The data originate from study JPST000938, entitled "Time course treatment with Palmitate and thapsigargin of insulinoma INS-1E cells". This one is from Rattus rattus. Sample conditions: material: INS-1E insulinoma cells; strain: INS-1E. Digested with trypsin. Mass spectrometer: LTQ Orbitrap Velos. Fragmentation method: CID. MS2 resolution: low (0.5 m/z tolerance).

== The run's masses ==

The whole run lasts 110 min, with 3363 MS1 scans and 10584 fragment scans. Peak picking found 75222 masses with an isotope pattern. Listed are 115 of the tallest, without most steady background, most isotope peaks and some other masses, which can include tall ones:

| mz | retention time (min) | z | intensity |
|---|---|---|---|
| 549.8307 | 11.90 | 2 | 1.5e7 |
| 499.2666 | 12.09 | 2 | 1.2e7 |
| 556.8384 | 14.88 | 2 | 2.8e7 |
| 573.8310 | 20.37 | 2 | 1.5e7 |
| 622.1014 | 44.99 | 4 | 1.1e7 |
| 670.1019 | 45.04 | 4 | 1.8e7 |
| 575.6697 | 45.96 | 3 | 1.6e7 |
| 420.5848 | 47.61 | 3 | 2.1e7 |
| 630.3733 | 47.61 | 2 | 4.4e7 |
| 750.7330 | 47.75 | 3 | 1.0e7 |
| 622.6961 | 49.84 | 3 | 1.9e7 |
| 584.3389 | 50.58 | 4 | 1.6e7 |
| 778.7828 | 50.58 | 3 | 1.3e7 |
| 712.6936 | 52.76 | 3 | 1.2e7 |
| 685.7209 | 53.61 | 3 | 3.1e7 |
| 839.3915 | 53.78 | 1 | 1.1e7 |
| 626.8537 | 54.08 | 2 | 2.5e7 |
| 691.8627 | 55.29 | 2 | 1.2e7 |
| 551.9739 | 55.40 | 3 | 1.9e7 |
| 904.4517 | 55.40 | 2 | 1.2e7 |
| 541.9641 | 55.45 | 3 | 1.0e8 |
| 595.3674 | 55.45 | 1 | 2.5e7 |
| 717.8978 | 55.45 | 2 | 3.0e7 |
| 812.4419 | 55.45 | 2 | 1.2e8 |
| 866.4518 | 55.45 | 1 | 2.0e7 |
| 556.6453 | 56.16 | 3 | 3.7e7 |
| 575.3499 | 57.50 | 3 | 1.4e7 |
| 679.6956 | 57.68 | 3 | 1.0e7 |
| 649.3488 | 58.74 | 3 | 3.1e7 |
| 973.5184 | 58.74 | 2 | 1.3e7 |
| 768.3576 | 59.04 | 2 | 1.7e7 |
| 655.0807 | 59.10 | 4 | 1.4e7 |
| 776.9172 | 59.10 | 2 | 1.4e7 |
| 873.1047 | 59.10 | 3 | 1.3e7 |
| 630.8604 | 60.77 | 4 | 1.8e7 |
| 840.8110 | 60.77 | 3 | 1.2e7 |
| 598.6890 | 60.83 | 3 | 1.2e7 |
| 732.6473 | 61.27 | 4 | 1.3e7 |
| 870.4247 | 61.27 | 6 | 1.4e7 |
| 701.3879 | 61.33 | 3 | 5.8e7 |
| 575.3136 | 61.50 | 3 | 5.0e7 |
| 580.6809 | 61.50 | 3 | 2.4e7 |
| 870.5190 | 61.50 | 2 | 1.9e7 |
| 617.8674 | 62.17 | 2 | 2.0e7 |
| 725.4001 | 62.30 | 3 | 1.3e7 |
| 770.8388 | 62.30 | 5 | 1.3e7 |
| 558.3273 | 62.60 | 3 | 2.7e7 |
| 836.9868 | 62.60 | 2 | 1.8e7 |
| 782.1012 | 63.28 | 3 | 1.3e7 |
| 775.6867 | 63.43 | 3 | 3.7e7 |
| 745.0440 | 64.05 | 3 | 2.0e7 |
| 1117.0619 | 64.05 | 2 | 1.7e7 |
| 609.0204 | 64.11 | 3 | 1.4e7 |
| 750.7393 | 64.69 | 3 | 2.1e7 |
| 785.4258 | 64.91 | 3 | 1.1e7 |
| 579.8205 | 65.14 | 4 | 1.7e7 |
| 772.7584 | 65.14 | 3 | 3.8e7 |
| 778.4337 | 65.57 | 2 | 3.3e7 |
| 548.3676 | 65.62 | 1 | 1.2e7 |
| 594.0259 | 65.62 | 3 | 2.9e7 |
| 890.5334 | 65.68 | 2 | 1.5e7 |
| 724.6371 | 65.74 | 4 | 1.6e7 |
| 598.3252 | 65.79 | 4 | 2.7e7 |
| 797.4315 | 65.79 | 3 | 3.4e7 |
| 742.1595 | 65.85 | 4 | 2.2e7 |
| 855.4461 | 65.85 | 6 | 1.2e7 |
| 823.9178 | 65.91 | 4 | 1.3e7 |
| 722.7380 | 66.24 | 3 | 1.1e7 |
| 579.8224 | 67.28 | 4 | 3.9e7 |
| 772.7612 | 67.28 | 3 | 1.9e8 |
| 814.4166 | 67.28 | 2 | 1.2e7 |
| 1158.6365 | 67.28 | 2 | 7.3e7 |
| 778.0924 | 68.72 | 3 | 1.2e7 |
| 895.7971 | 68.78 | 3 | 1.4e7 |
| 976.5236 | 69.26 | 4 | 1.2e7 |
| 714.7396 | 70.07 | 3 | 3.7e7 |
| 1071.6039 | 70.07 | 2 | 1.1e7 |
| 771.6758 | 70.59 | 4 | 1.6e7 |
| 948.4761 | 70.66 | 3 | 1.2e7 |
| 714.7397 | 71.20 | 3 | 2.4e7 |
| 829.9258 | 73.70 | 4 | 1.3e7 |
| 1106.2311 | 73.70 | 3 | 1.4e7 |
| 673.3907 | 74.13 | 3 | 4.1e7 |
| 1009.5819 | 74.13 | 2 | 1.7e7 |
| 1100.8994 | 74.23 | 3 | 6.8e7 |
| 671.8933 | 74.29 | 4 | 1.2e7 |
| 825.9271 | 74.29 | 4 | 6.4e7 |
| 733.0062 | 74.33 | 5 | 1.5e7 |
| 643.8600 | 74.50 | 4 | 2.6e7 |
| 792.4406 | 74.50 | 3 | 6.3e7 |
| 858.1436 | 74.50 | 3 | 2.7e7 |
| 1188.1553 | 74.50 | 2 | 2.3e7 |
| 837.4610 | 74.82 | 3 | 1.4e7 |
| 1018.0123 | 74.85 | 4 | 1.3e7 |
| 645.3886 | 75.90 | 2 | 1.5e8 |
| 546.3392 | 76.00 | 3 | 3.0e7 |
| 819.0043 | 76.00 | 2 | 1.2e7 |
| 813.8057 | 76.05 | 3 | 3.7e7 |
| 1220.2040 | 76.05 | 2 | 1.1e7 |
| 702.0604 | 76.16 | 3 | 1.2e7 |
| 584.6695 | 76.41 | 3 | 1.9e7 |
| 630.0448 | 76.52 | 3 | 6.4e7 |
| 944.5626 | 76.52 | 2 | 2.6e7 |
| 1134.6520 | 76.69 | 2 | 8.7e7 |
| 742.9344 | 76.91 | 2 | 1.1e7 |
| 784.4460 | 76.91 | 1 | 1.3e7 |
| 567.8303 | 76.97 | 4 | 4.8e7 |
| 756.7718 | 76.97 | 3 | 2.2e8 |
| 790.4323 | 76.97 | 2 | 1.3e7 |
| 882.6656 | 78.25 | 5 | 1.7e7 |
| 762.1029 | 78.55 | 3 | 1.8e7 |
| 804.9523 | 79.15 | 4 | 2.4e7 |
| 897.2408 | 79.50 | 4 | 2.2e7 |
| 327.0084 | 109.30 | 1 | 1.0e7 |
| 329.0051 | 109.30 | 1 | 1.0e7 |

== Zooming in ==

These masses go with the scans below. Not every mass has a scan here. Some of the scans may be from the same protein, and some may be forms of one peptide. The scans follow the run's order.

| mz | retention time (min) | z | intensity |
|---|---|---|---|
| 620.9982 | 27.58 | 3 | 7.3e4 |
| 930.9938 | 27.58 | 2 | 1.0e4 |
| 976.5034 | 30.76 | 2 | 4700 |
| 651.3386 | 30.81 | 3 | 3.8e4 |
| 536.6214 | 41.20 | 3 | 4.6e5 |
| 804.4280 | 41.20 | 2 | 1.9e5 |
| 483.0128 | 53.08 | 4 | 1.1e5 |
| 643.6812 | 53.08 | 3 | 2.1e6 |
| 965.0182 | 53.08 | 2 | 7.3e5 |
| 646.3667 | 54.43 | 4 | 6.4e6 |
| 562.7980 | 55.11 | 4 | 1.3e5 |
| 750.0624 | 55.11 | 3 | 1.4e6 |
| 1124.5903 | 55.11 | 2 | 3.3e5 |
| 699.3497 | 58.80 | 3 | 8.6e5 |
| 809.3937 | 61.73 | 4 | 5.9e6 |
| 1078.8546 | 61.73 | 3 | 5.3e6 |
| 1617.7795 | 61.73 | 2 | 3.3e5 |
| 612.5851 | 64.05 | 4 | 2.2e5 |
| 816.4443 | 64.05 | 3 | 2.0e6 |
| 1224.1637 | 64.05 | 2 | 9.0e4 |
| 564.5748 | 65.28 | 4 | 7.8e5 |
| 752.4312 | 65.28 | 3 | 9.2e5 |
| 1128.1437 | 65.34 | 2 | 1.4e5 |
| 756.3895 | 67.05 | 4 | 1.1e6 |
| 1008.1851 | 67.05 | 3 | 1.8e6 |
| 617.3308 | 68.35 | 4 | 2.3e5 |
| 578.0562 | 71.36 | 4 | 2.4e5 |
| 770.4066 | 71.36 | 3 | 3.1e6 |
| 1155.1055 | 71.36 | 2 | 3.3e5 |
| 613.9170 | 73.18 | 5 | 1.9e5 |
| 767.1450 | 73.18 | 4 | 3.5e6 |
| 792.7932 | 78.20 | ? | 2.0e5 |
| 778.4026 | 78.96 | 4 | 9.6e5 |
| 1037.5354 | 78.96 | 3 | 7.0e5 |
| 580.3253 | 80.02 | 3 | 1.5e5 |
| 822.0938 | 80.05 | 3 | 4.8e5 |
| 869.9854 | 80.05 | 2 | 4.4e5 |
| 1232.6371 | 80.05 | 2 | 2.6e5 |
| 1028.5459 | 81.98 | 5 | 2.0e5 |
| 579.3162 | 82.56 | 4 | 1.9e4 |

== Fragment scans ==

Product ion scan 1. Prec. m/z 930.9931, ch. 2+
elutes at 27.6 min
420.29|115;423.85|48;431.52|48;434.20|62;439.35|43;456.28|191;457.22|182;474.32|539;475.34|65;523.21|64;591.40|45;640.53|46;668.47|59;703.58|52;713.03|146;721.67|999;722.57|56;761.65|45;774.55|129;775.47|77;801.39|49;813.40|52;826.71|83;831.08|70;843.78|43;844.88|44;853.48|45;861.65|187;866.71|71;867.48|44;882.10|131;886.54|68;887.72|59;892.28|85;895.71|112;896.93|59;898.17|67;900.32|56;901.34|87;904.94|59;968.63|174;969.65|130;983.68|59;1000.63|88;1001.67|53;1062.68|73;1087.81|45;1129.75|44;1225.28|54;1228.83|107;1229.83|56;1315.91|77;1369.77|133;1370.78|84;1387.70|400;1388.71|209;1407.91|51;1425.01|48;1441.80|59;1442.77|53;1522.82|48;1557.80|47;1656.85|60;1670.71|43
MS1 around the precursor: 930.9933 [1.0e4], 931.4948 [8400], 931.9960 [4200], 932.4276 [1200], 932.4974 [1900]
Candidate sequences:
#1 (+304.21)-N(+0.98)GRVEIIANDQGNR (0.99)
Ions assigned:
  420.29 b1+
  456.28 y4-H2O+
  474.32 y4+
  475.34 y4+ 13C
  703.58 y6+
  721.67 y13++
  774.55 y7+
  775.47 y7+ 13C
  861.65 b5+
  983.68 y9-NH3+
  1000.63 y9+
  1001.67 y9+ 13C
  1087.81 b7+
  1129.75 y10+
  1228.83 y11+
  1229.83 y11+ 13C
  1369.77 b10-H2O+
  1387.70 b10+
  1388.71 b10+ 13C
  1441.80 y13+
  1442.77 y13+ 13C

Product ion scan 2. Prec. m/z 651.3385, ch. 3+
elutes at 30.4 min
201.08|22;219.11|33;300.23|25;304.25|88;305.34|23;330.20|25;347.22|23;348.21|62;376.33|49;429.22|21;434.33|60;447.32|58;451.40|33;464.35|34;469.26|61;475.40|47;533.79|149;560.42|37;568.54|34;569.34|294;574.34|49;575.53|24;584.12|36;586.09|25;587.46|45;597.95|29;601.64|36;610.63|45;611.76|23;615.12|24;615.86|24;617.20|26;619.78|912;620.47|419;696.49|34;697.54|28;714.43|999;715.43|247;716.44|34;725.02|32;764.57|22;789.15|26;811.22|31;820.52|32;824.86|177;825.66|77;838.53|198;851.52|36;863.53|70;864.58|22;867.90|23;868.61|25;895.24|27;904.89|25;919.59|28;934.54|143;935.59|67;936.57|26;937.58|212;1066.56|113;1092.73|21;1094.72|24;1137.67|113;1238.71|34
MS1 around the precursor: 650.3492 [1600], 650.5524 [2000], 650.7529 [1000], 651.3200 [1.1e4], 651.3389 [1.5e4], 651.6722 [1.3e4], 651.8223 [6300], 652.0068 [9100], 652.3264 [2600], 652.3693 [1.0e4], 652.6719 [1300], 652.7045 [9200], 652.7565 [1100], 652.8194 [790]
Candidate sequences:
#1 (+304.21)-AVVYRETDPSPEER (0.99)
Ions assigned:
  304.25 y2+
  376.33 b1+
  475.40 b2+
  619.78 b8++
  696.49 y6-H2O+
  714.43 y6+
  715.43 y6+ 13C
  789.15 y13++
  824.86 b12++
  1238.71 b8+

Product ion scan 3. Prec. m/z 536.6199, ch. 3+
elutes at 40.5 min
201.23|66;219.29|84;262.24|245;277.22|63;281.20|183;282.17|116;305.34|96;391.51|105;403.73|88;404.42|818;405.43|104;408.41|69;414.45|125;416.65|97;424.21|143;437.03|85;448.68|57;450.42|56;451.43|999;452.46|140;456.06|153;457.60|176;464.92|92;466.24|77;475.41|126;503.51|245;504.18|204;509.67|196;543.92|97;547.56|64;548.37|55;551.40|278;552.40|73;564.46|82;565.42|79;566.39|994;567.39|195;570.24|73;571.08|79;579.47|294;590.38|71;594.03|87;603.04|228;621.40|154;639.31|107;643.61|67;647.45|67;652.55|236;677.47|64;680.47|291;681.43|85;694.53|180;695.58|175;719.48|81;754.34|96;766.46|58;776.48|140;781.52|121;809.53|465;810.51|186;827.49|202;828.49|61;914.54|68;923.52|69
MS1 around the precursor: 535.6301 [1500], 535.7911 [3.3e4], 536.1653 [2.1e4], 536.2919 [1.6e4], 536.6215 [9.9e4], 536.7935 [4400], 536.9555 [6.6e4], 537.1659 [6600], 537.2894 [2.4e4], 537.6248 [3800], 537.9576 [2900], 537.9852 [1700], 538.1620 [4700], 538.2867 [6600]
Candidate sequences:
#1 (+304.21)-VFEM(+15.99)SQDK(+304.21) (0.99)
Ions assigned:
  391.51 y4++
  404.42 b1+
  405.43 b1+ 13C
  414.45 b4++
  451.43 y1+
  452.46 y1+ 13C
  464.92 y5++
  551.40 b2+
  552.40 b2+ 13C
  566.39 y2+
  567.39 y2+ 13C
  579.47 b7++
  603.04 y7++
  652.55 a3+
  677.47 y3-NH3+
  680.47 b3+
  681.43 b3+ 13C
  694.53 y3+
  781.52 y4+
  809.53 b4-H2O+
  810.51 b4-H2O+ 13C
  827.49 b4+
  828.49 b4+ 13C
  914.54 b5+

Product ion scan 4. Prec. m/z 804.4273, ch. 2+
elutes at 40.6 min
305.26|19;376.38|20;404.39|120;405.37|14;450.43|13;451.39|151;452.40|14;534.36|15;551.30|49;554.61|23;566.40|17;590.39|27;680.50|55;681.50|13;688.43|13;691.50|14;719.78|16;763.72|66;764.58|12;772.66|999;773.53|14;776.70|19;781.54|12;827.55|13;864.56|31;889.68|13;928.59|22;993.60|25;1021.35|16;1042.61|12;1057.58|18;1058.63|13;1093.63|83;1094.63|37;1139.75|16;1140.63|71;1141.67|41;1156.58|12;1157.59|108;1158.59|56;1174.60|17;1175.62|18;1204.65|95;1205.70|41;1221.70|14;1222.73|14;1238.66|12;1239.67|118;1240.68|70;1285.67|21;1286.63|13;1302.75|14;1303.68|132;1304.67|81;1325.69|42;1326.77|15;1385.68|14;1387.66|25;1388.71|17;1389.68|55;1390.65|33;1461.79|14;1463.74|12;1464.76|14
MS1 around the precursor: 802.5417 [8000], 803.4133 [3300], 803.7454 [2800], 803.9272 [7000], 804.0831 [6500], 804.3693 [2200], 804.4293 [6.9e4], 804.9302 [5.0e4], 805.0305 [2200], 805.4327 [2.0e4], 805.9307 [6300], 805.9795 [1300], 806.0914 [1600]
Same neutral mass as scan 3, at another charge and at about the same time. The peaks in common include that scan's b1+, b2+, b3+ and y1+.
Candidate sequences:
#1 (+304.21)-VFEM(+15.99)SQDK(+304.21) (0.99)
Ions assigned:
  376.38 a1+
  404.39 b1+
  405.37 b1+ 13C
  451.39 y1+
  452.40 y1+ 13C
  551.30 b2+
  680.50 b3+
  681.50 b3+ 13C
  928.59 y5+
  1042.61 b6+
  1140.63 b7-NH3+
  1141.67 b7-NH3+ 13C
  1157.59 b7+
  1158.59 b7+ 13C
  1204.65 y7+
  1205.70 y7+ 13C

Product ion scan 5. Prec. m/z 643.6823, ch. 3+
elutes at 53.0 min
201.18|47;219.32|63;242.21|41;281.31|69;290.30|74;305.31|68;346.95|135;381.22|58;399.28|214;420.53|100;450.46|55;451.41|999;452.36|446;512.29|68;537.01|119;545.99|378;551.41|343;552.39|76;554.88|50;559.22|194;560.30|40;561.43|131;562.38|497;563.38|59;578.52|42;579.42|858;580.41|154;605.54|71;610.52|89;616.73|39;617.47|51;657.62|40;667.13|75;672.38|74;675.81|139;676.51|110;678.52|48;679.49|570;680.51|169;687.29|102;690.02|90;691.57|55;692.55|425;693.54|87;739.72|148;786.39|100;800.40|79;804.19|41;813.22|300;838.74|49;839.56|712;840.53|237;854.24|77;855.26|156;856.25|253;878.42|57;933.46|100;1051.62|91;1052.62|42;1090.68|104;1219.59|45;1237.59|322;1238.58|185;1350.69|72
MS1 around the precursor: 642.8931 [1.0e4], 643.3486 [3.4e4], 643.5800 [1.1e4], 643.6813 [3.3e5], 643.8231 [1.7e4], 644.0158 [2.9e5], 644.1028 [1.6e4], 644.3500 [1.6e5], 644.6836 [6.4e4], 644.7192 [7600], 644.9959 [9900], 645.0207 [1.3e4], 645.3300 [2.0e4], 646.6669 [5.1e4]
Candidate sequences:
#1 (+304.21)-FVQC(+57.02)PDGELQK(+304.21) (0.99)
Ions assigned:
  290.30 y2++
  346.95 y3++
  420.53 b4++
  451.41 y1+
  537.01 y7-H2O++
  545.99 y7++
  551.41 b2+
  552.39 b2+ 13C
  554.88 b7++
  561.43 y2-H2O+
  562.38 y2-NH3+
  563.38 y2-NH3+ 13C
  579.42 y2+
  580.41 y2+ 13C
  610.52 b8-H2O++
  667.13 b9-H2O++
  675.81 b9++
  679.49 b3+
  680.51 b3+ 13C
  690.02 y9++
  692.55 y3+
  693.54 y3+ 13C
  739.72 y10++
  839.56 b4+
  840.53 b4+ 13C
  1051.62 b6+
  1052.62 b6+ 13C
  1090.68 y7+
  1219.59 b8-H2O+
  1237.59 b8+
  1238.58 b8+ 13C
  1350.69 b9+

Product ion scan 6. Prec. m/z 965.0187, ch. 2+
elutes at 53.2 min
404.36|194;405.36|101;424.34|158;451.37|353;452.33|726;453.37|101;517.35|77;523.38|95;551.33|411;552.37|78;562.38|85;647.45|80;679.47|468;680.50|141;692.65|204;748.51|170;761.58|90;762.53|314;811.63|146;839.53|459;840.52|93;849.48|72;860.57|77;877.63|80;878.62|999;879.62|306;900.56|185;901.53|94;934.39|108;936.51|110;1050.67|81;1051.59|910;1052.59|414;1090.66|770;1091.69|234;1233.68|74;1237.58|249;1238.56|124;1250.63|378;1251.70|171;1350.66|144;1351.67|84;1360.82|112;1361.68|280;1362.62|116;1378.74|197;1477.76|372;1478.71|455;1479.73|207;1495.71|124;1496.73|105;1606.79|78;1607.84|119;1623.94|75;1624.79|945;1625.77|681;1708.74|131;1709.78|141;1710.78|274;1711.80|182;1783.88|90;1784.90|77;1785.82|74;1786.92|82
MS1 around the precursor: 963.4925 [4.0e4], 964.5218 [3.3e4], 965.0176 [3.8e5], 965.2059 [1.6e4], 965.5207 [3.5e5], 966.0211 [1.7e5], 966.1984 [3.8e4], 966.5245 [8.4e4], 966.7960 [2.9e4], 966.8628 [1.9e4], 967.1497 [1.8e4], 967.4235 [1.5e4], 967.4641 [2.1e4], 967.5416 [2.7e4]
The same neutral mass as scan 5, in a different charge state and at about the same time. Shared peaks include that scan's b3+, b4+, b6+, b8+, b9+, y1+, y3+ and y7+.
Candidate sequences:
#1 (+304.21)-FVQC(+57.02)PDGELQK(+304.21) (0.99)
Ions assigned:
  424.34 a1+
  451.37 y1+
  452.33 b1+
  453.37 b1+ 13C
  523.38 a2+
  551.33 b2+
  552.37 b2+ 13C
  562.38 y2-NH3+
  679.47 b3+
  680.50 b3+ 13C
  692.65 y3+
  839.53 b4+
  840.52 b4+ 13C
  860.57 y5-H2O+
  878.62 y5+
  879.62 y5+ 13C
  936.51 b5+
  1051.59 b6+
  1052.59 b6+ 13C
  1090.66 y7+
  1091.69 y7+ 13C
  1233.68 y8-NH3+
  1237.58 b8+
  1238.56 b8+ 13C
  1250.63 y8+
  1251.70 y8+ 13C
  1350.66 b9+
  1351.67 b9+ 13C
  1360.82 y9-H2O+
  1361.68 y9-NH3+
  1362.62 y9-NH3+ 13C
  1378.74 y9+
  1477.76 y10+
  1478.71 b10+
  1479.73 b10+ 13C

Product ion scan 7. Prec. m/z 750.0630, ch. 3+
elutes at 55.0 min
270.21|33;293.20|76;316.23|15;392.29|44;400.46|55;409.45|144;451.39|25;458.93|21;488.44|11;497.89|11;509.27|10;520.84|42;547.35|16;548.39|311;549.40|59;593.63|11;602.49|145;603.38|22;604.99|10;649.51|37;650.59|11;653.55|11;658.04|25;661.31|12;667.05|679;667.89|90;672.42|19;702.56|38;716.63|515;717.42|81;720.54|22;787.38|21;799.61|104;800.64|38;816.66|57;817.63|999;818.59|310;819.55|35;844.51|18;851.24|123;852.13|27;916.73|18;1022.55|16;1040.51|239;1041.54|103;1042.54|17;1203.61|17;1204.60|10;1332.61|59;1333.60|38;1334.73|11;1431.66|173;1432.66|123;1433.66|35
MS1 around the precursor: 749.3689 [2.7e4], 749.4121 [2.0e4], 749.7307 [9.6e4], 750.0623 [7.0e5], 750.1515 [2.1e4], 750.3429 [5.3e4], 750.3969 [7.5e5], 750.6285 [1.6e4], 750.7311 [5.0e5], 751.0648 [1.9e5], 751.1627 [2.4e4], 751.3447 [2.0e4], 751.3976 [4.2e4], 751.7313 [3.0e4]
Candidate sequences:
#1 (+304.21)-GM(+15.99)YDGPVYEVPATPK(+304.21) (0.99)
Ions assigned:
  409.45 y5++
  451.39 y1+
  458.93 y6++
  509.27 b2+
  520.84 b7++
  548.39 y2+
  549.40 y2+ 13C
  602.49 b8++
  649.51 y3+
  650.59 y3+ 13C
  658.04 b9-H2O++
  667.05 b9++
  702.56 y4-H2O+
  716.63 b10++
  720.54 y4+
  787.38 b4+
  817.63 y5+
  818.59 y5+ 13C
  851.24 b13++
  1040.51 b7+
  1041.54 b7+ 13C
  1203.61 b8+
  1204.60 b8+ 13C
  1332.61 b9+
  1333.60 b9+ 13C
  1431.66 b10+
  1432.66 b10+ 13C

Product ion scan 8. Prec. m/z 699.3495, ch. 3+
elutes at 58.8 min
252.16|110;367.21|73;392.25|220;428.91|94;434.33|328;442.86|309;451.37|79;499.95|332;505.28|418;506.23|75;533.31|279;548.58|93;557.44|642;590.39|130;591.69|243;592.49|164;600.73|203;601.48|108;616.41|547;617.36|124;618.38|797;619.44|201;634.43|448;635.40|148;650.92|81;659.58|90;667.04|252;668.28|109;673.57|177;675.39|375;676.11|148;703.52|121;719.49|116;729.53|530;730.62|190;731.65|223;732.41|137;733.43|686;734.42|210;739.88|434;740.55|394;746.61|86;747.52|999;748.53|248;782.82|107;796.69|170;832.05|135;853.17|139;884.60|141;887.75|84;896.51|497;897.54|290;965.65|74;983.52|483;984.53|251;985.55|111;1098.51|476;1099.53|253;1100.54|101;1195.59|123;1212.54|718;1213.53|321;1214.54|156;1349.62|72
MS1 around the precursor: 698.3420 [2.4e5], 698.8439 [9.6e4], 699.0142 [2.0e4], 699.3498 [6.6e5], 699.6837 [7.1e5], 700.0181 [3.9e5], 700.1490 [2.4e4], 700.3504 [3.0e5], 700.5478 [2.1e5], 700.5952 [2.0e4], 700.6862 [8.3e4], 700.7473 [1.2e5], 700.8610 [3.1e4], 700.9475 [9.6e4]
Candidate sequences:
#1 (+304.21)-EVTIHNDSYDILC(+57.02)GR (0.99)
Ions assigned:
  367.21 y6++
  392.25 y3+
  434.33 b1+
  442.86 b5++
  499.95 b6++
  505.28 y4+
  506.23 y4+ 13C
  533.31 b2+
  548.58 b7-H2O++
  557.44 b7++
  600.73 b8++
  616.41 b3-H2O+
  617.36 b3-H2O+ 13C
  618.38 y5+
  619.44 y5+ 13C
  634.43 b3+
  635.40 b3+ 13C
  673.57 b9-H2O++
  675.39 y11++
  719.49 a4+
  729.53 b4-H2O+
  730.62 b4-H2O+ 13C
  733.43 y6+
  734.42 y6+ 13C
  739.88 b10++
  747.52 b4+
  748.53 b4+ 13C
  782.82 y13++
  796.69 b11++
  832.05 y14++
  853.17 b12++
  884.60 b5+
  896.51 y7+
  897.54 y7+ 13C
  965.65 y8-H2O+
  983.52 y8+
  984.53 y8+ 13C
  1098.51 y9+
  1099.53 y9+ 13C
  1195.59 y10-NH3+
  1212.54 y10+
  1213.53 y10+ 13C
  1349.62 y11+

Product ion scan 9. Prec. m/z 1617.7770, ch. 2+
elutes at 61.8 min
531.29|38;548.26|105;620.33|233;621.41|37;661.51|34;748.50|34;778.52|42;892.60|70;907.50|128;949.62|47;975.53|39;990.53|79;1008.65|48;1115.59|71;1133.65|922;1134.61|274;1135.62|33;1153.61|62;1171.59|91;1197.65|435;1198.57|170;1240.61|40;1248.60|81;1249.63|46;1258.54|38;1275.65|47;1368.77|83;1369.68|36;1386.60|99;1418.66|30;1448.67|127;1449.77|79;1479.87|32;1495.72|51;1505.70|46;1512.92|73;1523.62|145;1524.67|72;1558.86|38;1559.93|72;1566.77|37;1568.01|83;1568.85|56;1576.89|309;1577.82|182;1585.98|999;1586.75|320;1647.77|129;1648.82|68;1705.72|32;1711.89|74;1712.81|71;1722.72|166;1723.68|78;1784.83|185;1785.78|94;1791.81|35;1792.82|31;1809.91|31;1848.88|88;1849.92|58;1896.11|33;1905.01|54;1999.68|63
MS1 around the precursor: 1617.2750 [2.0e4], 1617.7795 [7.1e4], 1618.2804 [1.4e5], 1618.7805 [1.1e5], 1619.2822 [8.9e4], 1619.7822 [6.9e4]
Candidate sequences:
#1 (+304.21)-SLDSAETYSQHAQSLDGTM(+15.99)GSSIPLYR (0.99)
Ions assigned:
  531.29 y4-NH3+
  548.26 y4+
  620.33 b3+
  621.41 b3+ 13C
  661.51 y5+
  748.50 y6+
  778.52 b5+
  892.60 y8+
  907.50 b6+
  990.53 b7-H2O+
  1153.61 b8-H2O+
  1171.59 b8+
  1197.65 y11+
  1198.57 y11+ 13C
  1240.61 b9-H2O+
  1258.54 b9+
  1368.77 b10-H2O+
  1386.60 b10+
  1505.70 b11-H2O+
  1523.62 b11+
  1524.67 b11+ 13C
  1566.77 a12+
  1705.72 b13-NH3+
  1711.89 y16+
  1712.81 y16+ 13C
  1722.72 b13+
  1723.68 b13+ 13C
  1791.81 b14-H2O+
  1809.91 b14+
  1848.88 y17+
  1849.92 y17+ 13C
  1905.01 b15-H2O+

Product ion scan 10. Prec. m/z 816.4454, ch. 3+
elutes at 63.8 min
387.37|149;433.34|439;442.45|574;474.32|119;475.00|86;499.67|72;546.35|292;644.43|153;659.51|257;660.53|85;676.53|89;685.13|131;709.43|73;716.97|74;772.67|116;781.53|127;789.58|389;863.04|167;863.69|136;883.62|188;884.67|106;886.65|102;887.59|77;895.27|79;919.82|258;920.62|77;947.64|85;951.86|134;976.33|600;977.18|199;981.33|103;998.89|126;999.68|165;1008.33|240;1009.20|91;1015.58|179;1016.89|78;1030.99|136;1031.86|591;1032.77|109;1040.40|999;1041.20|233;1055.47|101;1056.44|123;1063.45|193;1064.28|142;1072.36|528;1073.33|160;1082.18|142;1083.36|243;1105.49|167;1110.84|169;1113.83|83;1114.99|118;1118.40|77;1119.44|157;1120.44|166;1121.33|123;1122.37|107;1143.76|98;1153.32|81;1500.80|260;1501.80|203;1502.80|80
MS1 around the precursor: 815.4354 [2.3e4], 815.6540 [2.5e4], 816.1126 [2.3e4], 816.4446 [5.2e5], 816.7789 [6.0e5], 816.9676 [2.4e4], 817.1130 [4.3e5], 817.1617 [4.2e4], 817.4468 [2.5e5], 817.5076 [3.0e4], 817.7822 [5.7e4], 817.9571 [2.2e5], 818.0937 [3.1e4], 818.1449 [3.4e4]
Candidate sequences:
#1 (+304.21)-QLILNEQLEDM(+15.99)RQELVR (0.99)
Ions assigned:
  387.37 y3+
  433.34 b1+
  474.32 y7++
  546.35 b2+
  644.43 y5+
  659.51 b3+
  660.53 b3+ 13C
  716.97 y11++
  772.67 b4+ or y12-H2O++
  781.53 y12++
  886.65 b5+
  895.27 y14++
  947.64 y7+
  1008.33 y16++
  1015.58 b6+
  1030.99 b14++
  1143.76 b7+
  1500.80 b10+
  1501.80 b10+ 13C

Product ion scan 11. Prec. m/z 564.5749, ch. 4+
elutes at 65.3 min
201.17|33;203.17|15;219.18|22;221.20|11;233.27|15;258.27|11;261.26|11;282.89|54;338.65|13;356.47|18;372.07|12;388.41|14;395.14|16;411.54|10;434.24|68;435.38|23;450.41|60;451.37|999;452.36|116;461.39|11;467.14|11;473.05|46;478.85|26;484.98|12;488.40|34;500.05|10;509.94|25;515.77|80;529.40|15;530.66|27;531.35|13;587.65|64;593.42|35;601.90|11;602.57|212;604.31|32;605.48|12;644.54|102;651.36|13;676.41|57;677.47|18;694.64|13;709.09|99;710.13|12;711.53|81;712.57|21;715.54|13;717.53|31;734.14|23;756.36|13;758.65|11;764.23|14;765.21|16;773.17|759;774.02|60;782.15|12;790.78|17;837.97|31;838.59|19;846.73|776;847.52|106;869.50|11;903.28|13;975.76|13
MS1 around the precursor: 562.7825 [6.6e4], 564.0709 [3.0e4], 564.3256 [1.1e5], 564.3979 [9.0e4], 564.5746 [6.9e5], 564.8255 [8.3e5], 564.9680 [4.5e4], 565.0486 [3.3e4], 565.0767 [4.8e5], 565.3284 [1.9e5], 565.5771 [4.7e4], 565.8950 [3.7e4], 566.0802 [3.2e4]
Candidate sequences:
#1 (+304.21)-EIEIDRLNEQFIK(+304.21) (0.99)
Ions assigned:
  282.89 y2++
  434.24 b1+
  435.38 b1+ 13C
  451.37 y1+
  452.36 y1+ 13C
  587.65 b7++
  644.54 b8++
  709.09 b9++
  711.53 y3+
  712.57 y3+ 13C
  734.14 y9++
  773.17 b10++
  846.73 b11++

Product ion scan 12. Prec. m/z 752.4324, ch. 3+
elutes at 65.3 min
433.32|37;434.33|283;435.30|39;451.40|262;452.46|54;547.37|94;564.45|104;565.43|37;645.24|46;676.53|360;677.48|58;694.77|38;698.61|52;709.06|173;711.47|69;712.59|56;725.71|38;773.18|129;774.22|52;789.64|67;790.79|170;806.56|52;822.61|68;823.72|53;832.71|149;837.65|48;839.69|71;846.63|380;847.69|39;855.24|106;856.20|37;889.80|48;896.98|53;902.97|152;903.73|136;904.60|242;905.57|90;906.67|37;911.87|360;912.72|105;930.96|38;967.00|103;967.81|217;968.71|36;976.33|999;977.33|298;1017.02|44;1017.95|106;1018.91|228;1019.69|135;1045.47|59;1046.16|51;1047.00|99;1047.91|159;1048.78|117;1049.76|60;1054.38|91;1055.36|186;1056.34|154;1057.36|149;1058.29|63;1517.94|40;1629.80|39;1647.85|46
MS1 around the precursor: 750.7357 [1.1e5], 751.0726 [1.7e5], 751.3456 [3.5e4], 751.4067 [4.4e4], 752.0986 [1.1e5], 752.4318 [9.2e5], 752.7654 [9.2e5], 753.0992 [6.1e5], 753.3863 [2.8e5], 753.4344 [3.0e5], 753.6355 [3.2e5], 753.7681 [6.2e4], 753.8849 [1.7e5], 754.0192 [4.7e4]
The same neutral mass as scan 11, at another charge and at about the same time. Shared peaks include scan 11's b1+, b9++, b10++, b11++, y1+ and y3+.
Candidate sequences:
#1 (+304.21)-EIEIDRLNEQFIK(+304.21) (0.99)
Ions assigned:
  433.32 y1-H2O+
  434.33 b1+
  435.30 b1+ 13C
  451.40 y1+
  452.46 y1+ 13C
  547.37 b2+
  564.45 y2+
  565.43 y2+ 13C
  676.53 b3+ or y8++
  709.06 b9++
  711.47 y3+
  773.18 b10++
  789.64 b4+
  790.79 y10++
  822.61 y4-NH3+
  837.65 b11-H2O++
  839.69 y4+
  846.63 b11++
  855.24 y11++
  904.60 b5+
  905.57 b5+ 13C
  911.87 y12++

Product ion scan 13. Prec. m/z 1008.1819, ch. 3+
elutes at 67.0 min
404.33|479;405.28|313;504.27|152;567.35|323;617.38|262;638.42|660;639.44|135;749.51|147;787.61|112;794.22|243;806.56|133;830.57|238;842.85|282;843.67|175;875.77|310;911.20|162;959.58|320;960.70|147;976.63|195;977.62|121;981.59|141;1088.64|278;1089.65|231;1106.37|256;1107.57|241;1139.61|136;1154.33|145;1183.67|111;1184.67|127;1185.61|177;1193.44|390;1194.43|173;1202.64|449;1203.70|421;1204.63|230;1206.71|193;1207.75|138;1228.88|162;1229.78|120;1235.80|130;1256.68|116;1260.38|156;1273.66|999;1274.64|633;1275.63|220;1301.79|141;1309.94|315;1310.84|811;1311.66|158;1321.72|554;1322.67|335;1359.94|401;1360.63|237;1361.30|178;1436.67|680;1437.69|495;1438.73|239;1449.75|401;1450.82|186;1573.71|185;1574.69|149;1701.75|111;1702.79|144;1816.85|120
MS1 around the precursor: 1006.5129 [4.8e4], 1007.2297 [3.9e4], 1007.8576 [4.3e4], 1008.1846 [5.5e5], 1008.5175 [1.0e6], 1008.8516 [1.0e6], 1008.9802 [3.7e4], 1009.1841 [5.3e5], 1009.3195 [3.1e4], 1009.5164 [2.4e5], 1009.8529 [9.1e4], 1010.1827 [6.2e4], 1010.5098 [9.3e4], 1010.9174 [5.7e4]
Candidate sequences:
#1 (+304.21)-VYAPASTLVDQHYANEENVLVTER (0.99)
Ions assigned:
  404.33 b1+
  405.28 y3+
  504.27 y4+
  567.35 b2+
  617.38 y5+
  638.42 b3+
  639.44 b3+ 13C
  787.61 y13++
  794.22 b12++
  806.56 b5+
  830.57 y7+
  875.77 b13++
  911.20 b14++
  959.58 y8+
  960.70 y8+ 13C
  976.63 b7-H2O+
  977.62 b7-H2O+ 13C
  1088.64 y9+
  1154.33 b18++
  1185.61 y10-NH3+
  1193.44 y21++
  1202.64 y10+
  1206.71 b9+
  1207.75 b9+ 13C
  1228.88 y22++
  1256.68 y11-NH3+
  1260.38 b20++
  1273.66 y11+
  1274.64 y11+ 13C
  1309.94 b21++
  1321.72 b10+
  1322.67 b10+ 13C
  1359.94 b22++
  1436.67 y12+
  1437.69 y12+ 13C
  1449.75 b11+
  1450.82 b11+ 13C
  1573.71 y13+
  1574.69 y13+ 13C
  1701.75 y14+
  1702.79 y14+ 13C
  1816.85 y15+

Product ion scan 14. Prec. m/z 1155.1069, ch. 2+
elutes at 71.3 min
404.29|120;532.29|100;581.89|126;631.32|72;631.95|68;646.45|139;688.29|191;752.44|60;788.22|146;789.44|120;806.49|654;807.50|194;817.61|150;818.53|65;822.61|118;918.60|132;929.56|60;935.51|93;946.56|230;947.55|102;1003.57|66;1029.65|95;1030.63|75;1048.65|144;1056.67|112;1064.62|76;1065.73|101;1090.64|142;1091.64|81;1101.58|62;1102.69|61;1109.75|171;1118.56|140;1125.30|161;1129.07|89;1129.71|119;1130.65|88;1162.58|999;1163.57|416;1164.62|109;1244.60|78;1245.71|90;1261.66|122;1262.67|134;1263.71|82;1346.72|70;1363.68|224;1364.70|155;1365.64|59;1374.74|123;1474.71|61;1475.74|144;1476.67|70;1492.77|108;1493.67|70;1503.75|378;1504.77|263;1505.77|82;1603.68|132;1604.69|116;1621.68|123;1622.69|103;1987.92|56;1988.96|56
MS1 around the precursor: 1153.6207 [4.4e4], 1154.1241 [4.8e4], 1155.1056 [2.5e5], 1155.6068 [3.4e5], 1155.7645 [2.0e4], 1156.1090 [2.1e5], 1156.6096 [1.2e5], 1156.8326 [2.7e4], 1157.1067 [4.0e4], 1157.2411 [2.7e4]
Candidate sequences:
#1 (+304.21)-VQREETDVLEASLC(+57.02)SLR (0.99)
Ions assigned:
  404.29 b1+
  532.29 b2+
  631.95 y11++
  688.29 b3+
  752.44 b10++
  806.49 y7+
  807.50 y7+ 13C
  817.61 b4+
  818.53 b4+ 13C
  918.60 a5+
  929.56 b5-NH3+
  935.51 y8+
  946.56 b5+
  947.55 b5+ 13C
  1029.65 b6-H2O+
  1048.65 y9+
  1162.58 b7+
  1163.57 b7+ 13C
  1261.66 b8+
  1262.67 y11+
  1263.71 y11+ 13C
  1363.68 y12+
  1364.70 y12+ 13C
  1374.74 b9+
  1474.71 y13-H2O+
  1475.74 y13-NH3+
  1476.67 y13-NH3+ 13C
  1492.77 y13+
  1493.67 y13+ 13C
  1503.75 b10+
  1504.77 b10+ 13C
  1603.68 y14-H2O+
  1621.68 y14+
  1622.69 y14+ 13C

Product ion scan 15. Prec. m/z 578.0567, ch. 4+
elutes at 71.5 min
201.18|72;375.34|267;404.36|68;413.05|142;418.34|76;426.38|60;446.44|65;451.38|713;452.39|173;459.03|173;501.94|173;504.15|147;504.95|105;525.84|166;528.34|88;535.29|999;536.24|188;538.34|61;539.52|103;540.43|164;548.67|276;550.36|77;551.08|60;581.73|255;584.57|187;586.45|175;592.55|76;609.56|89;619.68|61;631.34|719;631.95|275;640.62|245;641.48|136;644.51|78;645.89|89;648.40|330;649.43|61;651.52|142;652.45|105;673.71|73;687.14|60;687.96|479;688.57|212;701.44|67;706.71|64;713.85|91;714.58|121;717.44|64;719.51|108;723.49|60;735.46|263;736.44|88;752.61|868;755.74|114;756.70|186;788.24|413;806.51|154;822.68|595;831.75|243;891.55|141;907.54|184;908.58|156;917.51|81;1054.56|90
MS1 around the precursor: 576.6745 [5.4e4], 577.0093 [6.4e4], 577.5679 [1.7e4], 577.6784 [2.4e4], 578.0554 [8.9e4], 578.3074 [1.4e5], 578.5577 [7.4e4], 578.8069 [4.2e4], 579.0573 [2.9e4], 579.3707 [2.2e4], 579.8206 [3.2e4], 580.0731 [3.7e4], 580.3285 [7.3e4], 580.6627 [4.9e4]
The same neutral mass as scan 14, at another charge and at about the same time. The peaks in common include that scan's b1+, b3+, b10++ and y7+.
Candidate sequences:
#1 (+304.21)-VQREETDVLEASLC(+57.02)SLR (0.99)
Ions assigned:
  375.34 y3+
  404.36 b1+
  535.29 y4+
  536.24 y4+ 13C
  631.34 b8++ or y5-NH3+
  648.40 y5+
  649.43 y5+ 13C
  687.96 b9++
  688.57 b3+
  717.44 y6-H2O+
  735.46 y6+
  736.44 y6+ 13C
  752.61 b10++
  788.24 b11++
  806.51 y7+
  822.68 b12-H2O++
  831.75 b12++
  917.51 y8-H2O+

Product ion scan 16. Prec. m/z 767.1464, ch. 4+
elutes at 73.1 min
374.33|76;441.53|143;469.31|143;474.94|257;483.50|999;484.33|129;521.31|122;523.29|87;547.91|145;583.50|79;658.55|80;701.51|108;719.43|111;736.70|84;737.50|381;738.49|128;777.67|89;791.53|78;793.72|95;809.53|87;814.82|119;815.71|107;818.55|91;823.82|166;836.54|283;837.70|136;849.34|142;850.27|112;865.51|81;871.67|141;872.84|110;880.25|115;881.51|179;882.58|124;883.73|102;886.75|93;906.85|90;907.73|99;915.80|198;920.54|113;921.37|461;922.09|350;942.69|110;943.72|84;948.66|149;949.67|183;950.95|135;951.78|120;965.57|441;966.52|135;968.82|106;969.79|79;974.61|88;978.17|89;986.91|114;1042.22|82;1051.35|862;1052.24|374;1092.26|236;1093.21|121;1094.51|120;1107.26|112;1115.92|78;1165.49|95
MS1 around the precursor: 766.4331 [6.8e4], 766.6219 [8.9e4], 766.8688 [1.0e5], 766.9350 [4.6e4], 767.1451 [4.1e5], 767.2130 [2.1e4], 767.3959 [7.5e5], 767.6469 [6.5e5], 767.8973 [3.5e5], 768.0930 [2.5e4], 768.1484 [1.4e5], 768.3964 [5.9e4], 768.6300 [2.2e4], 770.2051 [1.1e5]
Candidate sequences:
#1 (+304.21)-SESEVEEAAAIIAQRPDNPREFFR (0.90)
Ions assigned:
  469.31 y3+
  483.50 y7++ or b6++
  521.31 b2+
  583.50 b8++
  719.43 b4-H2O+
  737.50 b4+
  738.49 b4+ 13C
  818.55 b5-H2O+
  823.82 y13++ or b20+++
  836.54 b5+
  837.70 b5+ 13C
  880.25 y14++
  915.80 y15++ or b22+++
  965.57 y7+ or b6+
  986.91 y17++
  1042.22 b17-H2O++ or y18-H2O++
  1051.35 y18++ or b17++
  1094.51 b7+
  1115.92 y19++
  1165.49 y20++ or b8+

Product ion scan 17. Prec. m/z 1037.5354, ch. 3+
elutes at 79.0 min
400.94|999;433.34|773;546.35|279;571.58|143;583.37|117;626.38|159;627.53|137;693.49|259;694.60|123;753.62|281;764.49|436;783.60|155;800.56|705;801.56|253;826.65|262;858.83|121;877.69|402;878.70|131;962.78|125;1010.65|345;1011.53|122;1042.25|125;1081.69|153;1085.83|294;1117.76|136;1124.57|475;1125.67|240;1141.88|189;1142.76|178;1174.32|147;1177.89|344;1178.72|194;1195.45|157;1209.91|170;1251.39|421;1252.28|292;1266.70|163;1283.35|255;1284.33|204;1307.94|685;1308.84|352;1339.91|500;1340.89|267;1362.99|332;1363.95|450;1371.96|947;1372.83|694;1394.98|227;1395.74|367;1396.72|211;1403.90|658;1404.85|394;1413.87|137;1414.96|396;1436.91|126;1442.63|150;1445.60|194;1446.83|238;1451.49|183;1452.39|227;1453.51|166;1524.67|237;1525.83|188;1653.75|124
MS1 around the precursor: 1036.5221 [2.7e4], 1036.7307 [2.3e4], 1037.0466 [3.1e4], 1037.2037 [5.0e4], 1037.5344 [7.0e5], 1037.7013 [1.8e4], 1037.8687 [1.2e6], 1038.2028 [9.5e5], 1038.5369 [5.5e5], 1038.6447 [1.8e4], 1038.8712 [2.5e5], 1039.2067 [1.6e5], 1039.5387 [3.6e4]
Candidate sequences:
#1 (+304.21)-QLFALSC(+57.02)AAEEQGM(+15.99)LPEDLSGVIRR (0.99)
Ions assigned:
  400.94 y7++
  433.34 b1+
  546.35 b2+
  571.58 y10++
  583.37 y5-NH3+
  693.49 b3+
  694.60 b3+ 13C
  764.49 b4+
  800.56 y7+
  801.56 y7+ 13C
  858.83 y15++
  877.69 b5+
  878.70 b5+ 13C
  1117.76 y20++
  1124.57 b7+
  1125.67 b7+ 13C
  1174.32 y21++
  1209.91 y22++
  1266.70 b9+
  1283.35 y23++
  1339.91 y24++
  1395.74 b10+
  1396.72 b10+ 13C
  1524.67 b11+
  1525.83 b11+ 13C

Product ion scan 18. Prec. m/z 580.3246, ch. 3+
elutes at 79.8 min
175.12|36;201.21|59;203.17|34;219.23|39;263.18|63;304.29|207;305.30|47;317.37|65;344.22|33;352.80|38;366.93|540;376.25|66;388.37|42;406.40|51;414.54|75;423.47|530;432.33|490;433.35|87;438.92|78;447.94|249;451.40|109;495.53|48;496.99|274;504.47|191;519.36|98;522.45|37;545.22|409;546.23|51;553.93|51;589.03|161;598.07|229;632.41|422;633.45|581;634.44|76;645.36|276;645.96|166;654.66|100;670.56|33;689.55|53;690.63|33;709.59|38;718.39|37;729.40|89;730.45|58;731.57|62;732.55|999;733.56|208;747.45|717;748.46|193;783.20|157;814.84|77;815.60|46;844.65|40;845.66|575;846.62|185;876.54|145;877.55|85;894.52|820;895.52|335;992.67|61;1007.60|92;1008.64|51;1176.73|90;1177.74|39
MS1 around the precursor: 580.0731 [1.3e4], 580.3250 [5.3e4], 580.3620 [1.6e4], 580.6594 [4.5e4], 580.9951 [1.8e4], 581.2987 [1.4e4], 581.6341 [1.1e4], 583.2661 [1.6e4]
Candidate sequences:
#1 (+304.21)-TLNVLFDSLQER (0.99)
Ions assigned:
  175.12 y1+
  304.29 y2+
  366.93 b4++
  406.40 b1+
  423.47 b5++
  432.33 y3+
  433.35 y3+ 13C
  438.92 y7-H2O++
  447.94 y7++
  496.99 b6++
  504.47 y8++
  519.36 b2+
  553.93 y9++
  589.03 b8-H2O++
  598.07 b8++
  632.41 y5+
  633.45 b3+
  634.44 b3+ 13C
  645.36 b9-H2O++
  654.66 b9++
  709.59 b10-H2O++
  718.39 b10++
  729.40 y6-H2O+
  732.55 b4+
  733.56 b4+ 13C
  747.45 y6+
  748.46 y6+ 13C
  783.20 b11++
  845.66 b5+
  846.62 b5+ 13C
  876.54 y7-H2O+
  877.55 y7-H2O+ 13C
  894.52 y7+
  895.52 y7+ 13C
  992.67 b6+
  1007.60 y8+
  1008.64 y8+ 13C
  1176.73 b8-H2O+

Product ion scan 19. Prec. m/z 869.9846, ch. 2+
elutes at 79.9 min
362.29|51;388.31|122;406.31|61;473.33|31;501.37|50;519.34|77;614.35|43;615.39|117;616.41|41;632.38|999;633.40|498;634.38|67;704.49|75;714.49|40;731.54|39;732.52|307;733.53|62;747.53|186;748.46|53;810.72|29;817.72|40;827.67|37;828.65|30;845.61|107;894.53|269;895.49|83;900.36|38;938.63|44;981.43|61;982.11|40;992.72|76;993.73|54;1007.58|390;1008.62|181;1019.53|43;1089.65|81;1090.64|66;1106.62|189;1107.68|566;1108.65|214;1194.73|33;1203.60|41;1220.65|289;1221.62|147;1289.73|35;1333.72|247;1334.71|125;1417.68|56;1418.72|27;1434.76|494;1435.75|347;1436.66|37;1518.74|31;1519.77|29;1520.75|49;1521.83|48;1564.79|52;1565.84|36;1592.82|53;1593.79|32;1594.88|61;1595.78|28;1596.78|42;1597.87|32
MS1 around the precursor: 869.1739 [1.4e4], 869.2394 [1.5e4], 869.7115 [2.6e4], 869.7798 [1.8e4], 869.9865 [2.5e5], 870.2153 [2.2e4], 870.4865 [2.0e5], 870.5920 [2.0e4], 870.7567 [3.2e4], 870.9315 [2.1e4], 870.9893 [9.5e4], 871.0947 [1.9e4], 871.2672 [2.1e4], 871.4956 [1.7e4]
Same neutral mass as scan 18, at another charge and at about the same time. Recurring here: scan 18's b2+, b4+, b5+, b6+, y5+, y6+, y7+ and y8+.
Candidate sequences:
#1 (+304.21)-TLNVLFDSLQER (0.99)
Ions assigned:
  406.31 b1+
  501.37 b2-H2O+
  519.34 b2+
  614.35 y5-H2O+
  615.39 b3-H2O+ or y5-NH3+
  632.38 y5+
  704.49 a4+
  714.49 b4-H2O+
  732.52 b4+
  733.53 b4+ 13C
  747.53 y6+
  748.46 y6+ 13C
  817.72 a5+
  827.67 b5-H2O+
  845.61 b5+
  894.53 y7+
  895.49 y7+ 13C
  992.72 b6+
  993.73 b6+ 13C
  1007.58 y8+
  1008.62 y8+ 13C
  1089.65 b7-H2O+
  1106.62 y9+
  1107.68 b7+
  1108.65 b7+ 13C
  1194.73 b8+
  1203.60 y10-NH3+
  1220.65 y10+
  1221.62 y10+ 13C
  1289.73 b9-H2O+
  1333.72 y11+
  1334.71 y11+ 13C
  1564.79 b11+
  1565.84 b11+ 13C

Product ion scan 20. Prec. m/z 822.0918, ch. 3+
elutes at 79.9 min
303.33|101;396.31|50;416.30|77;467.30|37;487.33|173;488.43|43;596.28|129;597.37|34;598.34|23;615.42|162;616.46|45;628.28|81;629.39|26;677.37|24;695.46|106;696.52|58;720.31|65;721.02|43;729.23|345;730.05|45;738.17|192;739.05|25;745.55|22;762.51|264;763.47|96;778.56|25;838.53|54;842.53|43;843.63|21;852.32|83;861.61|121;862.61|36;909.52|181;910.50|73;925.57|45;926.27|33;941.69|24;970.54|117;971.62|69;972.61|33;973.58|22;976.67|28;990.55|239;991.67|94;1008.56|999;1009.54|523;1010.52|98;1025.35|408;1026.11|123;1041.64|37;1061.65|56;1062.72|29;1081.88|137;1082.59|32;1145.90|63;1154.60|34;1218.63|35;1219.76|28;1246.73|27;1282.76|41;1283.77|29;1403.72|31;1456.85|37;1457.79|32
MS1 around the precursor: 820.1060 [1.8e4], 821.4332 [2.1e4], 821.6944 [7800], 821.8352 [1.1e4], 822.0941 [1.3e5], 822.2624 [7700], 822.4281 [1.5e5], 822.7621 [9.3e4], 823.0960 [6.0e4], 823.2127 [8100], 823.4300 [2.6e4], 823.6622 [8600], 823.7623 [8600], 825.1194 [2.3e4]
Candidate sequences:
#1 (+42.01)-M(+15.99)EHATPLAVPLGQAEVFQALQR (0.98)
Ions assigned:
  303.33 y2+
  416.30 y3+
  487.33 y4+
  488.43 y4+ 13C
  615.42 y5+
  616.46 y5+ 13C
  628.28 b5+
  729.23 y13++
  738.17 b14++
  745.55 y6-NH3+
  762.51 y6+
  763.47 y6+ 13C
  778.56 y14++
  838.53 b7+
  852.32 b16++
  861.61 y7+
  862.61 y7+ 13C
  909.52 b8+
  910.50 b8+ 13C
  925.57 b17++
  990.55 y8+ or b9-H2O+
  1008.56 b9+
  1009.54 b9+ 13C
  1025.35 b19++
  1061.65 y9+
  1062.72 y9+ 13C
  1081.88 b20++
  1218.63 b11+
  1219.76 b11+ 13C
  1246.73 y11+
  1403.72 b13+
  1456.85 y13+

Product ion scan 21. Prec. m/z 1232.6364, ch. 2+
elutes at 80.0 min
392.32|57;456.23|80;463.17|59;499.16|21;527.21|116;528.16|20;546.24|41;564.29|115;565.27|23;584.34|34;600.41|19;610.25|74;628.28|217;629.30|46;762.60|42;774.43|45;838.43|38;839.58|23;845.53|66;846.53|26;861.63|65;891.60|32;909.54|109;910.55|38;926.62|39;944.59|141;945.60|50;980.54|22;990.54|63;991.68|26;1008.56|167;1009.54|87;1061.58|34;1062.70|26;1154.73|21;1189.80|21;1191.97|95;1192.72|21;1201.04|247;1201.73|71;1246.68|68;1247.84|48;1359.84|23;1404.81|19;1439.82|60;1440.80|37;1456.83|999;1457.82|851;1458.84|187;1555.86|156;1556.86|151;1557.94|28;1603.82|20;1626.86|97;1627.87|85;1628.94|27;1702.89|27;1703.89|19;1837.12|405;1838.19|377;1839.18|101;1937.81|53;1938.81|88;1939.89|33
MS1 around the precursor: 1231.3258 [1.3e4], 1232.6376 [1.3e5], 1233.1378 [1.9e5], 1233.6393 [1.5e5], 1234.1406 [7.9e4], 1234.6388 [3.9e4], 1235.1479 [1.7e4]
The same neutral mass as scan 20, in a different charge state and at about the same time. Recurring here: that scan's b7+, b8+, b9+, y6+, y7+, y9+, y11+ and y13+.
Candidate sequences:
#1 (+42.01)-M(+15.99)EHATPLAVPLGQAEVFQALQR (0.99)
Ions assigned:
  456.23 b3+
  499.16 a4+
  527.21 b4+
  528.16 b4+ 13C
  610.25 b5-H2O+
  628.28 b5+
  629.30 b5+ 13C
  762.60 y6+
  838.43 b7+
  839.58 b7+ 13C
  861.63 y7+
  909.54 b8+
  910.55 b8+ 13C
  980.54 a9+
  1008.56 b9+
  1009.54 b9+ 13C
  1061.58 y9+
  1062.70 y9+ 13C
  1189.80 y10+
  1246.68 y11+
  1247.84 y11+ 13C
  1359.84 y12+
  1439.82 y13-NH3+
  1440.80 y13-NH3+ 13C
  1456.83 y13+
  1457.82 y13+ 13C
  1555.86 y14+
  1556.86 y14+ 13C
  1603.82 b15+
  1626.86 y15+
  1627.87 y15+ 13C
  1702.89 b16+
  1703.89 b16+ 13C
  1837.12 y17+
  1838.19 y17+ 13C

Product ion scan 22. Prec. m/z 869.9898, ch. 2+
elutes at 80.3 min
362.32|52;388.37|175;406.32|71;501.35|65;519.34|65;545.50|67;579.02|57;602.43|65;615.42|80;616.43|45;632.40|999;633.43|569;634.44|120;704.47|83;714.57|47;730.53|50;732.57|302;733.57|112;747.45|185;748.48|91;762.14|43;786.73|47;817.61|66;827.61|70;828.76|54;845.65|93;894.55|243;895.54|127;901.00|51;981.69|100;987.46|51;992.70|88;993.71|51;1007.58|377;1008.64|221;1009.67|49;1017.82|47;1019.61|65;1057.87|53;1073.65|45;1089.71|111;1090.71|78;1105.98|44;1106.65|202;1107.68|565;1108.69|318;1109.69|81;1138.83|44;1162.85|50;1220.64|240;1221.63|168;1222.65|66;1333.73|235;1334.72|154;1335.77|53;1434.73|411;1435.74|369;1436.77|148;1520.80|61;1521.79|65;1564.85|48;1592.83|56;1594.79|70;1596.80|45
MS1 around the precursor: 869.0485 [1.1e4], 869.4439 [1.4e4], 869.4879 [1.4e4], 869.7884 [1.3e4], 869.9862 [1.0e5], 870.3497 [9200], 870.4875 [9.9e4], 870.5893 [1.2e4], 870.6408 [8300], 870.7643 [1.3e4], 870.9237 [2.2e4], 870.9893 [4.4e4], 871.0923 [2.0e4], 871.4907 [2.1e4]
The same precursor as scan 19 and at about the same time. Recurring here: that scan's b11+, y5+, y6+, y7+, y8+, y9+, y10+ and y11+.
Candidate sequences:
#1 (+304.21)-TLNVLFDSLQER (0.90)
Ions assigned:
  406.32 b1+
  501.35 b2-H2O+
  519.34 b2+
  545.50 y4+
  632.40 y5+
  704.47 a4+
  714.57 b4-H2O+
  732.57 b4+
  733.57 b4+ 13C
  747.45 y6+
  748.48 y6+ 13C
  817.61 a5+
  827.61 b5-H2O+
  845.65 b5+
  894.55 y7+
  895.54 y7+ 13C
  992.70 b6+
  993.71 b6+ 13C
  1007.58 y8+
  1008.64 y8+ 13C
  1089.71 b7-H2O+
  1106.65 y9+
  1107.68 b7+
  1108.69 b7+ 13C
  1220.64 y10+
  1221.63 y10+ 13C
  1333.73 y11+
  1334.72 y11+ 13C
  1564.85 b11+

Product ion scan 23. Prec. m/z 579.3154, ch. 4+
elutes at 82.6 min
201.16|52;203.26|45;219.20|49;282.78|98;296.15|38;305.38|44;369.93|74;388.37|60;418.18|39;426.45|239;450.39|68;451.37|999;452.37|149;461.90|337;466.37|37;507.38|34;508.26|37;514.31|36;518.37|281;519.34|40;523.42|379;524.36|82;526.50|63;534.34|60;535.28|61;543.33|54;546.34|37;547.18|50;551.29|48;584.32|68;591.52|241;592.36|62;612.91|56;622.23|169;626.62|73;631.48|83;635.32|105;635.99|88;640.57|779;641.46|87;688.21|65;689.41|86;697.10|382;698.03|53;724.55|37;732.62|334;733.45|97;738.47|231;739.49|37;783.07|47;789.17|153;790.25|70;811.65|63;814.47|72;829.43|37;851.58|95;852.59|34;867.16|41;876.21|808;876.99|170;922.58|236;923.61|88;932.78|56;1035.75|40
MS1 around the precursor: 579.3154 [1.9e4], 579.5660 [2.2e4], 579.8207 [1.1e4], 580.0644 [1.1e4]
Candidate sequences:
#1 (+304.21)-TQGFLALFSGDTGEIK(+304.21), carrying a sodium ion in place of a proton (+21.982 Da) at an undetermined site (0.90)
Ions assigned:
  282.78 y2++
  426.45 y5++ or b5++
  451.37 y1+
  452.37 y1+ 13C
  461.90 b6++
  518.37 b7++
  523.42 y7++
  534.34 b2+
  591.52 b3+
  592.36 b3+ 13C
  631.48 y9-H2O++
  635.32 b9++
  640.57 y9++
  697.10 y10++
  732.62 y11++ or b11++
  738.47 b4+
  739.49 b4+ 13C
  783.07 b12++
  789.17 y12++
  811.65 b13++
  851.58 y5+ or b5+
  876.21 b14++
  922.58 b6+
  923.61 b6+ 13C
  1035.75 b7+

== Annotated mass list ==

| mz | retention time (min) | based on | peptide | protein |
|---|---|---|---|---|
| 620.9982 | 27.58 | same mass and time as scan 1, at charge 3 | (+304.21)-N(+0.98)GRVEIIANDQGNR | Hspa5 |
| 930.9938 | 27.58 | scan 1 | (+304.21)-N(+0.98)GRVEIIANDQGNR | Hspa5 |
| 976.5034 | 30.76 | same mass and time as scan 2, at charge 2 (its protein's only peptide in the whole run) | (+304.21)-AVVYRETDPSPEER | Epb41l1 (rests on one peptide) |
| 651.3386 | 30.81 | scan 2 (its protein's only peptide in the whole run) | (+304.21)-AVVYRETDPSPEER | Epb41l1 (rests on one peptide) |
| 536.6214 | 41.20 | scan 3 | (+304.21)-VFEM(+15.99)SQDK(+304.21) | Mcm6 |
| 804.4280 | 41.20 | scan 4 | (+304.21)-VFEM(+15.99)SQDK(+304.21) | Mcm6 |
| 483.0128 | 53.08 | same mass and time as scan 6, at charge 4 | (+304.21)-FVQC(+57.02)PDGELQK(+304.21) | Ruvbl2 |
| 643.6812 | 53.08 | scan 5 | (+304.21)-FVQC(+57.02)PDGELQK(+304.21) | Ruvbl2 |
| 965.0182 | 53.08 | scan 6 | (+304.21)-FVQC(+57.02)PDGELQK(+304.21) | Ruvbl2 |
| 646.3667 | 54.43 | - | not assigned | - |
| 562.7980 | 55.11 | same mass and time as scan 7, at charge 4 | (+304.21)-GM(+15.99)YDGPVYEVPATPK(+304.21) | Crmp1 |
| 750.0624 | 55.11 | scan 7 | (+304.21)-GM(+15.99)YDGPVYEVPATPK(+304.21) | Crmp1 |
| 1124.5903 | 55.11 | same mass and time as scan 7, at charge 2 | (+304.21)-GM(+15.99)YDGPVYEVPATPK(+304.21) | Crmp1 |
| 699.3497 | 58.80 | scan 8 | (+304.21)-EVTIHNDSYDILC(+57.02)GR | Kif20b |
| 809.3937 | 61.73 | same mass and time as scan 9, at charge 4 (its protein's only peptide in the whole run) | (+304.21)-SLDSAETYSQHAQSLDGTM(+15.99)GSSIPLYR | Sorbs2 (rests on one peptide) |
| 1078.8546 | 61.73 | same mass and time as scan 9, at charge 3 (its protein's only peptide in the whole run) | (+304.21)-SLDSAETYSQHAQSLDGTM(+15.99)GSSIPLYR | Sorbs2 (rests on one peptide) |
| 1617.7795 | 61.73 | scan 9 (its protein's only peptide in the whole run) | (+304.21)-SLDSAETYSQHAQSLDGTM(+15.99)GSSIPLYR | Sorbs2 (rests on one peptide) |
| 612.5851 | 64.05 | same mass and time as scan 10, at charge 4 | (+304.21)-QLILNEQLEDM(+15.99)RQELVR | Akap9 |
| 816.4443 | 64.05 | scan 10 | (+304.21)-QLILNEQLEDM(+15.99)RQELVR | Akap9 |
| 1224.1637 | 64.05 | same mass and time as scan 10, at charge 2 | (+304.21)-QLILNEQLEDM(+15.99)RQELVR | Akap9 |
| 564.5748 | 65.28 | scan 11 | (+304.21)-EIEIDRLNEQFIK(+304.21) | Akap9 |
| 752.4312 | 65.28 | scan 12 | (+304.21)-EIEIDRLNEQFIK(+304.21) | Akap9 |
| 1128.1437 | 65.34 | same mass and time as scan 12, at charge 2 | (+304.21)-EIEIDRLNEQFIK(+304.21) | Akap9 |
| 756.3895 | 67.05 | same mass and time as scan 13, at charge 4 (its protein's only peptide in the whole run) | (+304.21)-VYAPASTLVDQHYANEENVLVTER | Dsg2 (rests on one peptide) |
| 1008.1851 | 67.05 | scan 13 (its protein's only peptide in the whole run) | (+304.21)-VYAPASTLVDQHYANEENVLVTER | Dsg2 (rests on one peptide) |
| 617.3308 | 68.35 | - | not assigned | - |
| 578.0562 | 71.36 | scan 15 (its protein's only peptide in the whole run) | (+304.21)-VQREETDVLEASLC(+57.02)SLR | Rabep2 (rests on one peptide) |
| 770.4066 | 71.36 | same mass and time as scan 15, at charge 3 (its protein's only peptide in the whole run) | (+304.21)-VQREETDVLEASLC(+57.02)SLR | Rabep2 (rests on one peptide) |
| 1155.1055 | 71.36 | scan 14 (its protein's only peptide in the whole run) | (+304.21)-VQREETDVLEASLC(+57.02)SLR | Rabep2 (rests on one peptide) |
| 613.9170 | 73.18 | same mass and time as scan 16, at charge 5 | (+304.21)-SESEVEEAAAIIAQRPDNPREFFR | Dbn1 |
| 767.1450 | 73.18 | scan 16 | (+304.21)-SESEVEEAAAIIAQRPDNPREFFR | Dbn1 |
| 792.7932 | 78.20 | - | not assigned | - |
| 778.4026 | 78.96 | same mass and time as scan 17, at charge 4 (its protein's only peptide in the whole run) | (+304.21)-QLFALSC(+57.02)AAEEQGM(+15.99)LPEDLSGVIRR | Gnai2 (rests on one peptide) |
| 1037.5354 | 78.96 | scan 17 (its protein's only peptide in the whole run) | (+304.21)-QLFALSC(+57.02)AAEEQGM(+15.99)LPEDLSGVIRR | Gnai2 (rests on one peptide) |
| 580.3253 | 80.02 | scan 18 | (+304.21)-TLNVLFDSLQER | Kif20b |
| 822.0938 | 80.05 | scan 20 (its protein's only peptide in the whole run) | (+42.01)-M(+15.99)EHATPLAVPLGQAEVFQALQR | Thoc6 (rests on one peptide) |
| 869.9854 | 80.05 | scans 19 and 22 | (+304.21)-TLNVLFDSLQER | Kif20b |
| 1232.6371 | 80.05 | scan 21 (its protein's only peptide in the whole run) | (+42.01)-M(+15.99)EHATPLAVPLGQAEVFQALQR | Thoc6 (rests on one peptide) |
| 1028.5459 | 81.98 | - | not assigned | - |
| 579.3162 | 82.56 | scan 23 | (+304.21)-TQGFLALFSGDTGEIK(+304.21) with a sodium ion in place of a proton (+21.982 Da) (unlocalised) | Ruvbl2 |

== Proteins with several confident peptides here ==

- Scans 5, 6 and 23: 2 peptides of RuvB-like helicase (Ruvbl2, A0A8I6AAZ0, Rattus norvegicus). These scans cover residues 221-231 and 251-266 of its 476 residues.
- Scans 8, 18, 19 and 22: 2 peptides of Kinesin family member 20B (Kif20b, A0A8I6AFD4, Rattus norvegicus). These scans cover residues 175-186 and 225-239 of its 1781 residues.
- Scans 10, 11 and 12: 2 peptides of A-kinase anchoring protein 9 (Akap9, A0A0G2K548, Rattus norvegicus). These scans cover residues 1533-1549 and 2256-2268 of its 3847 residues.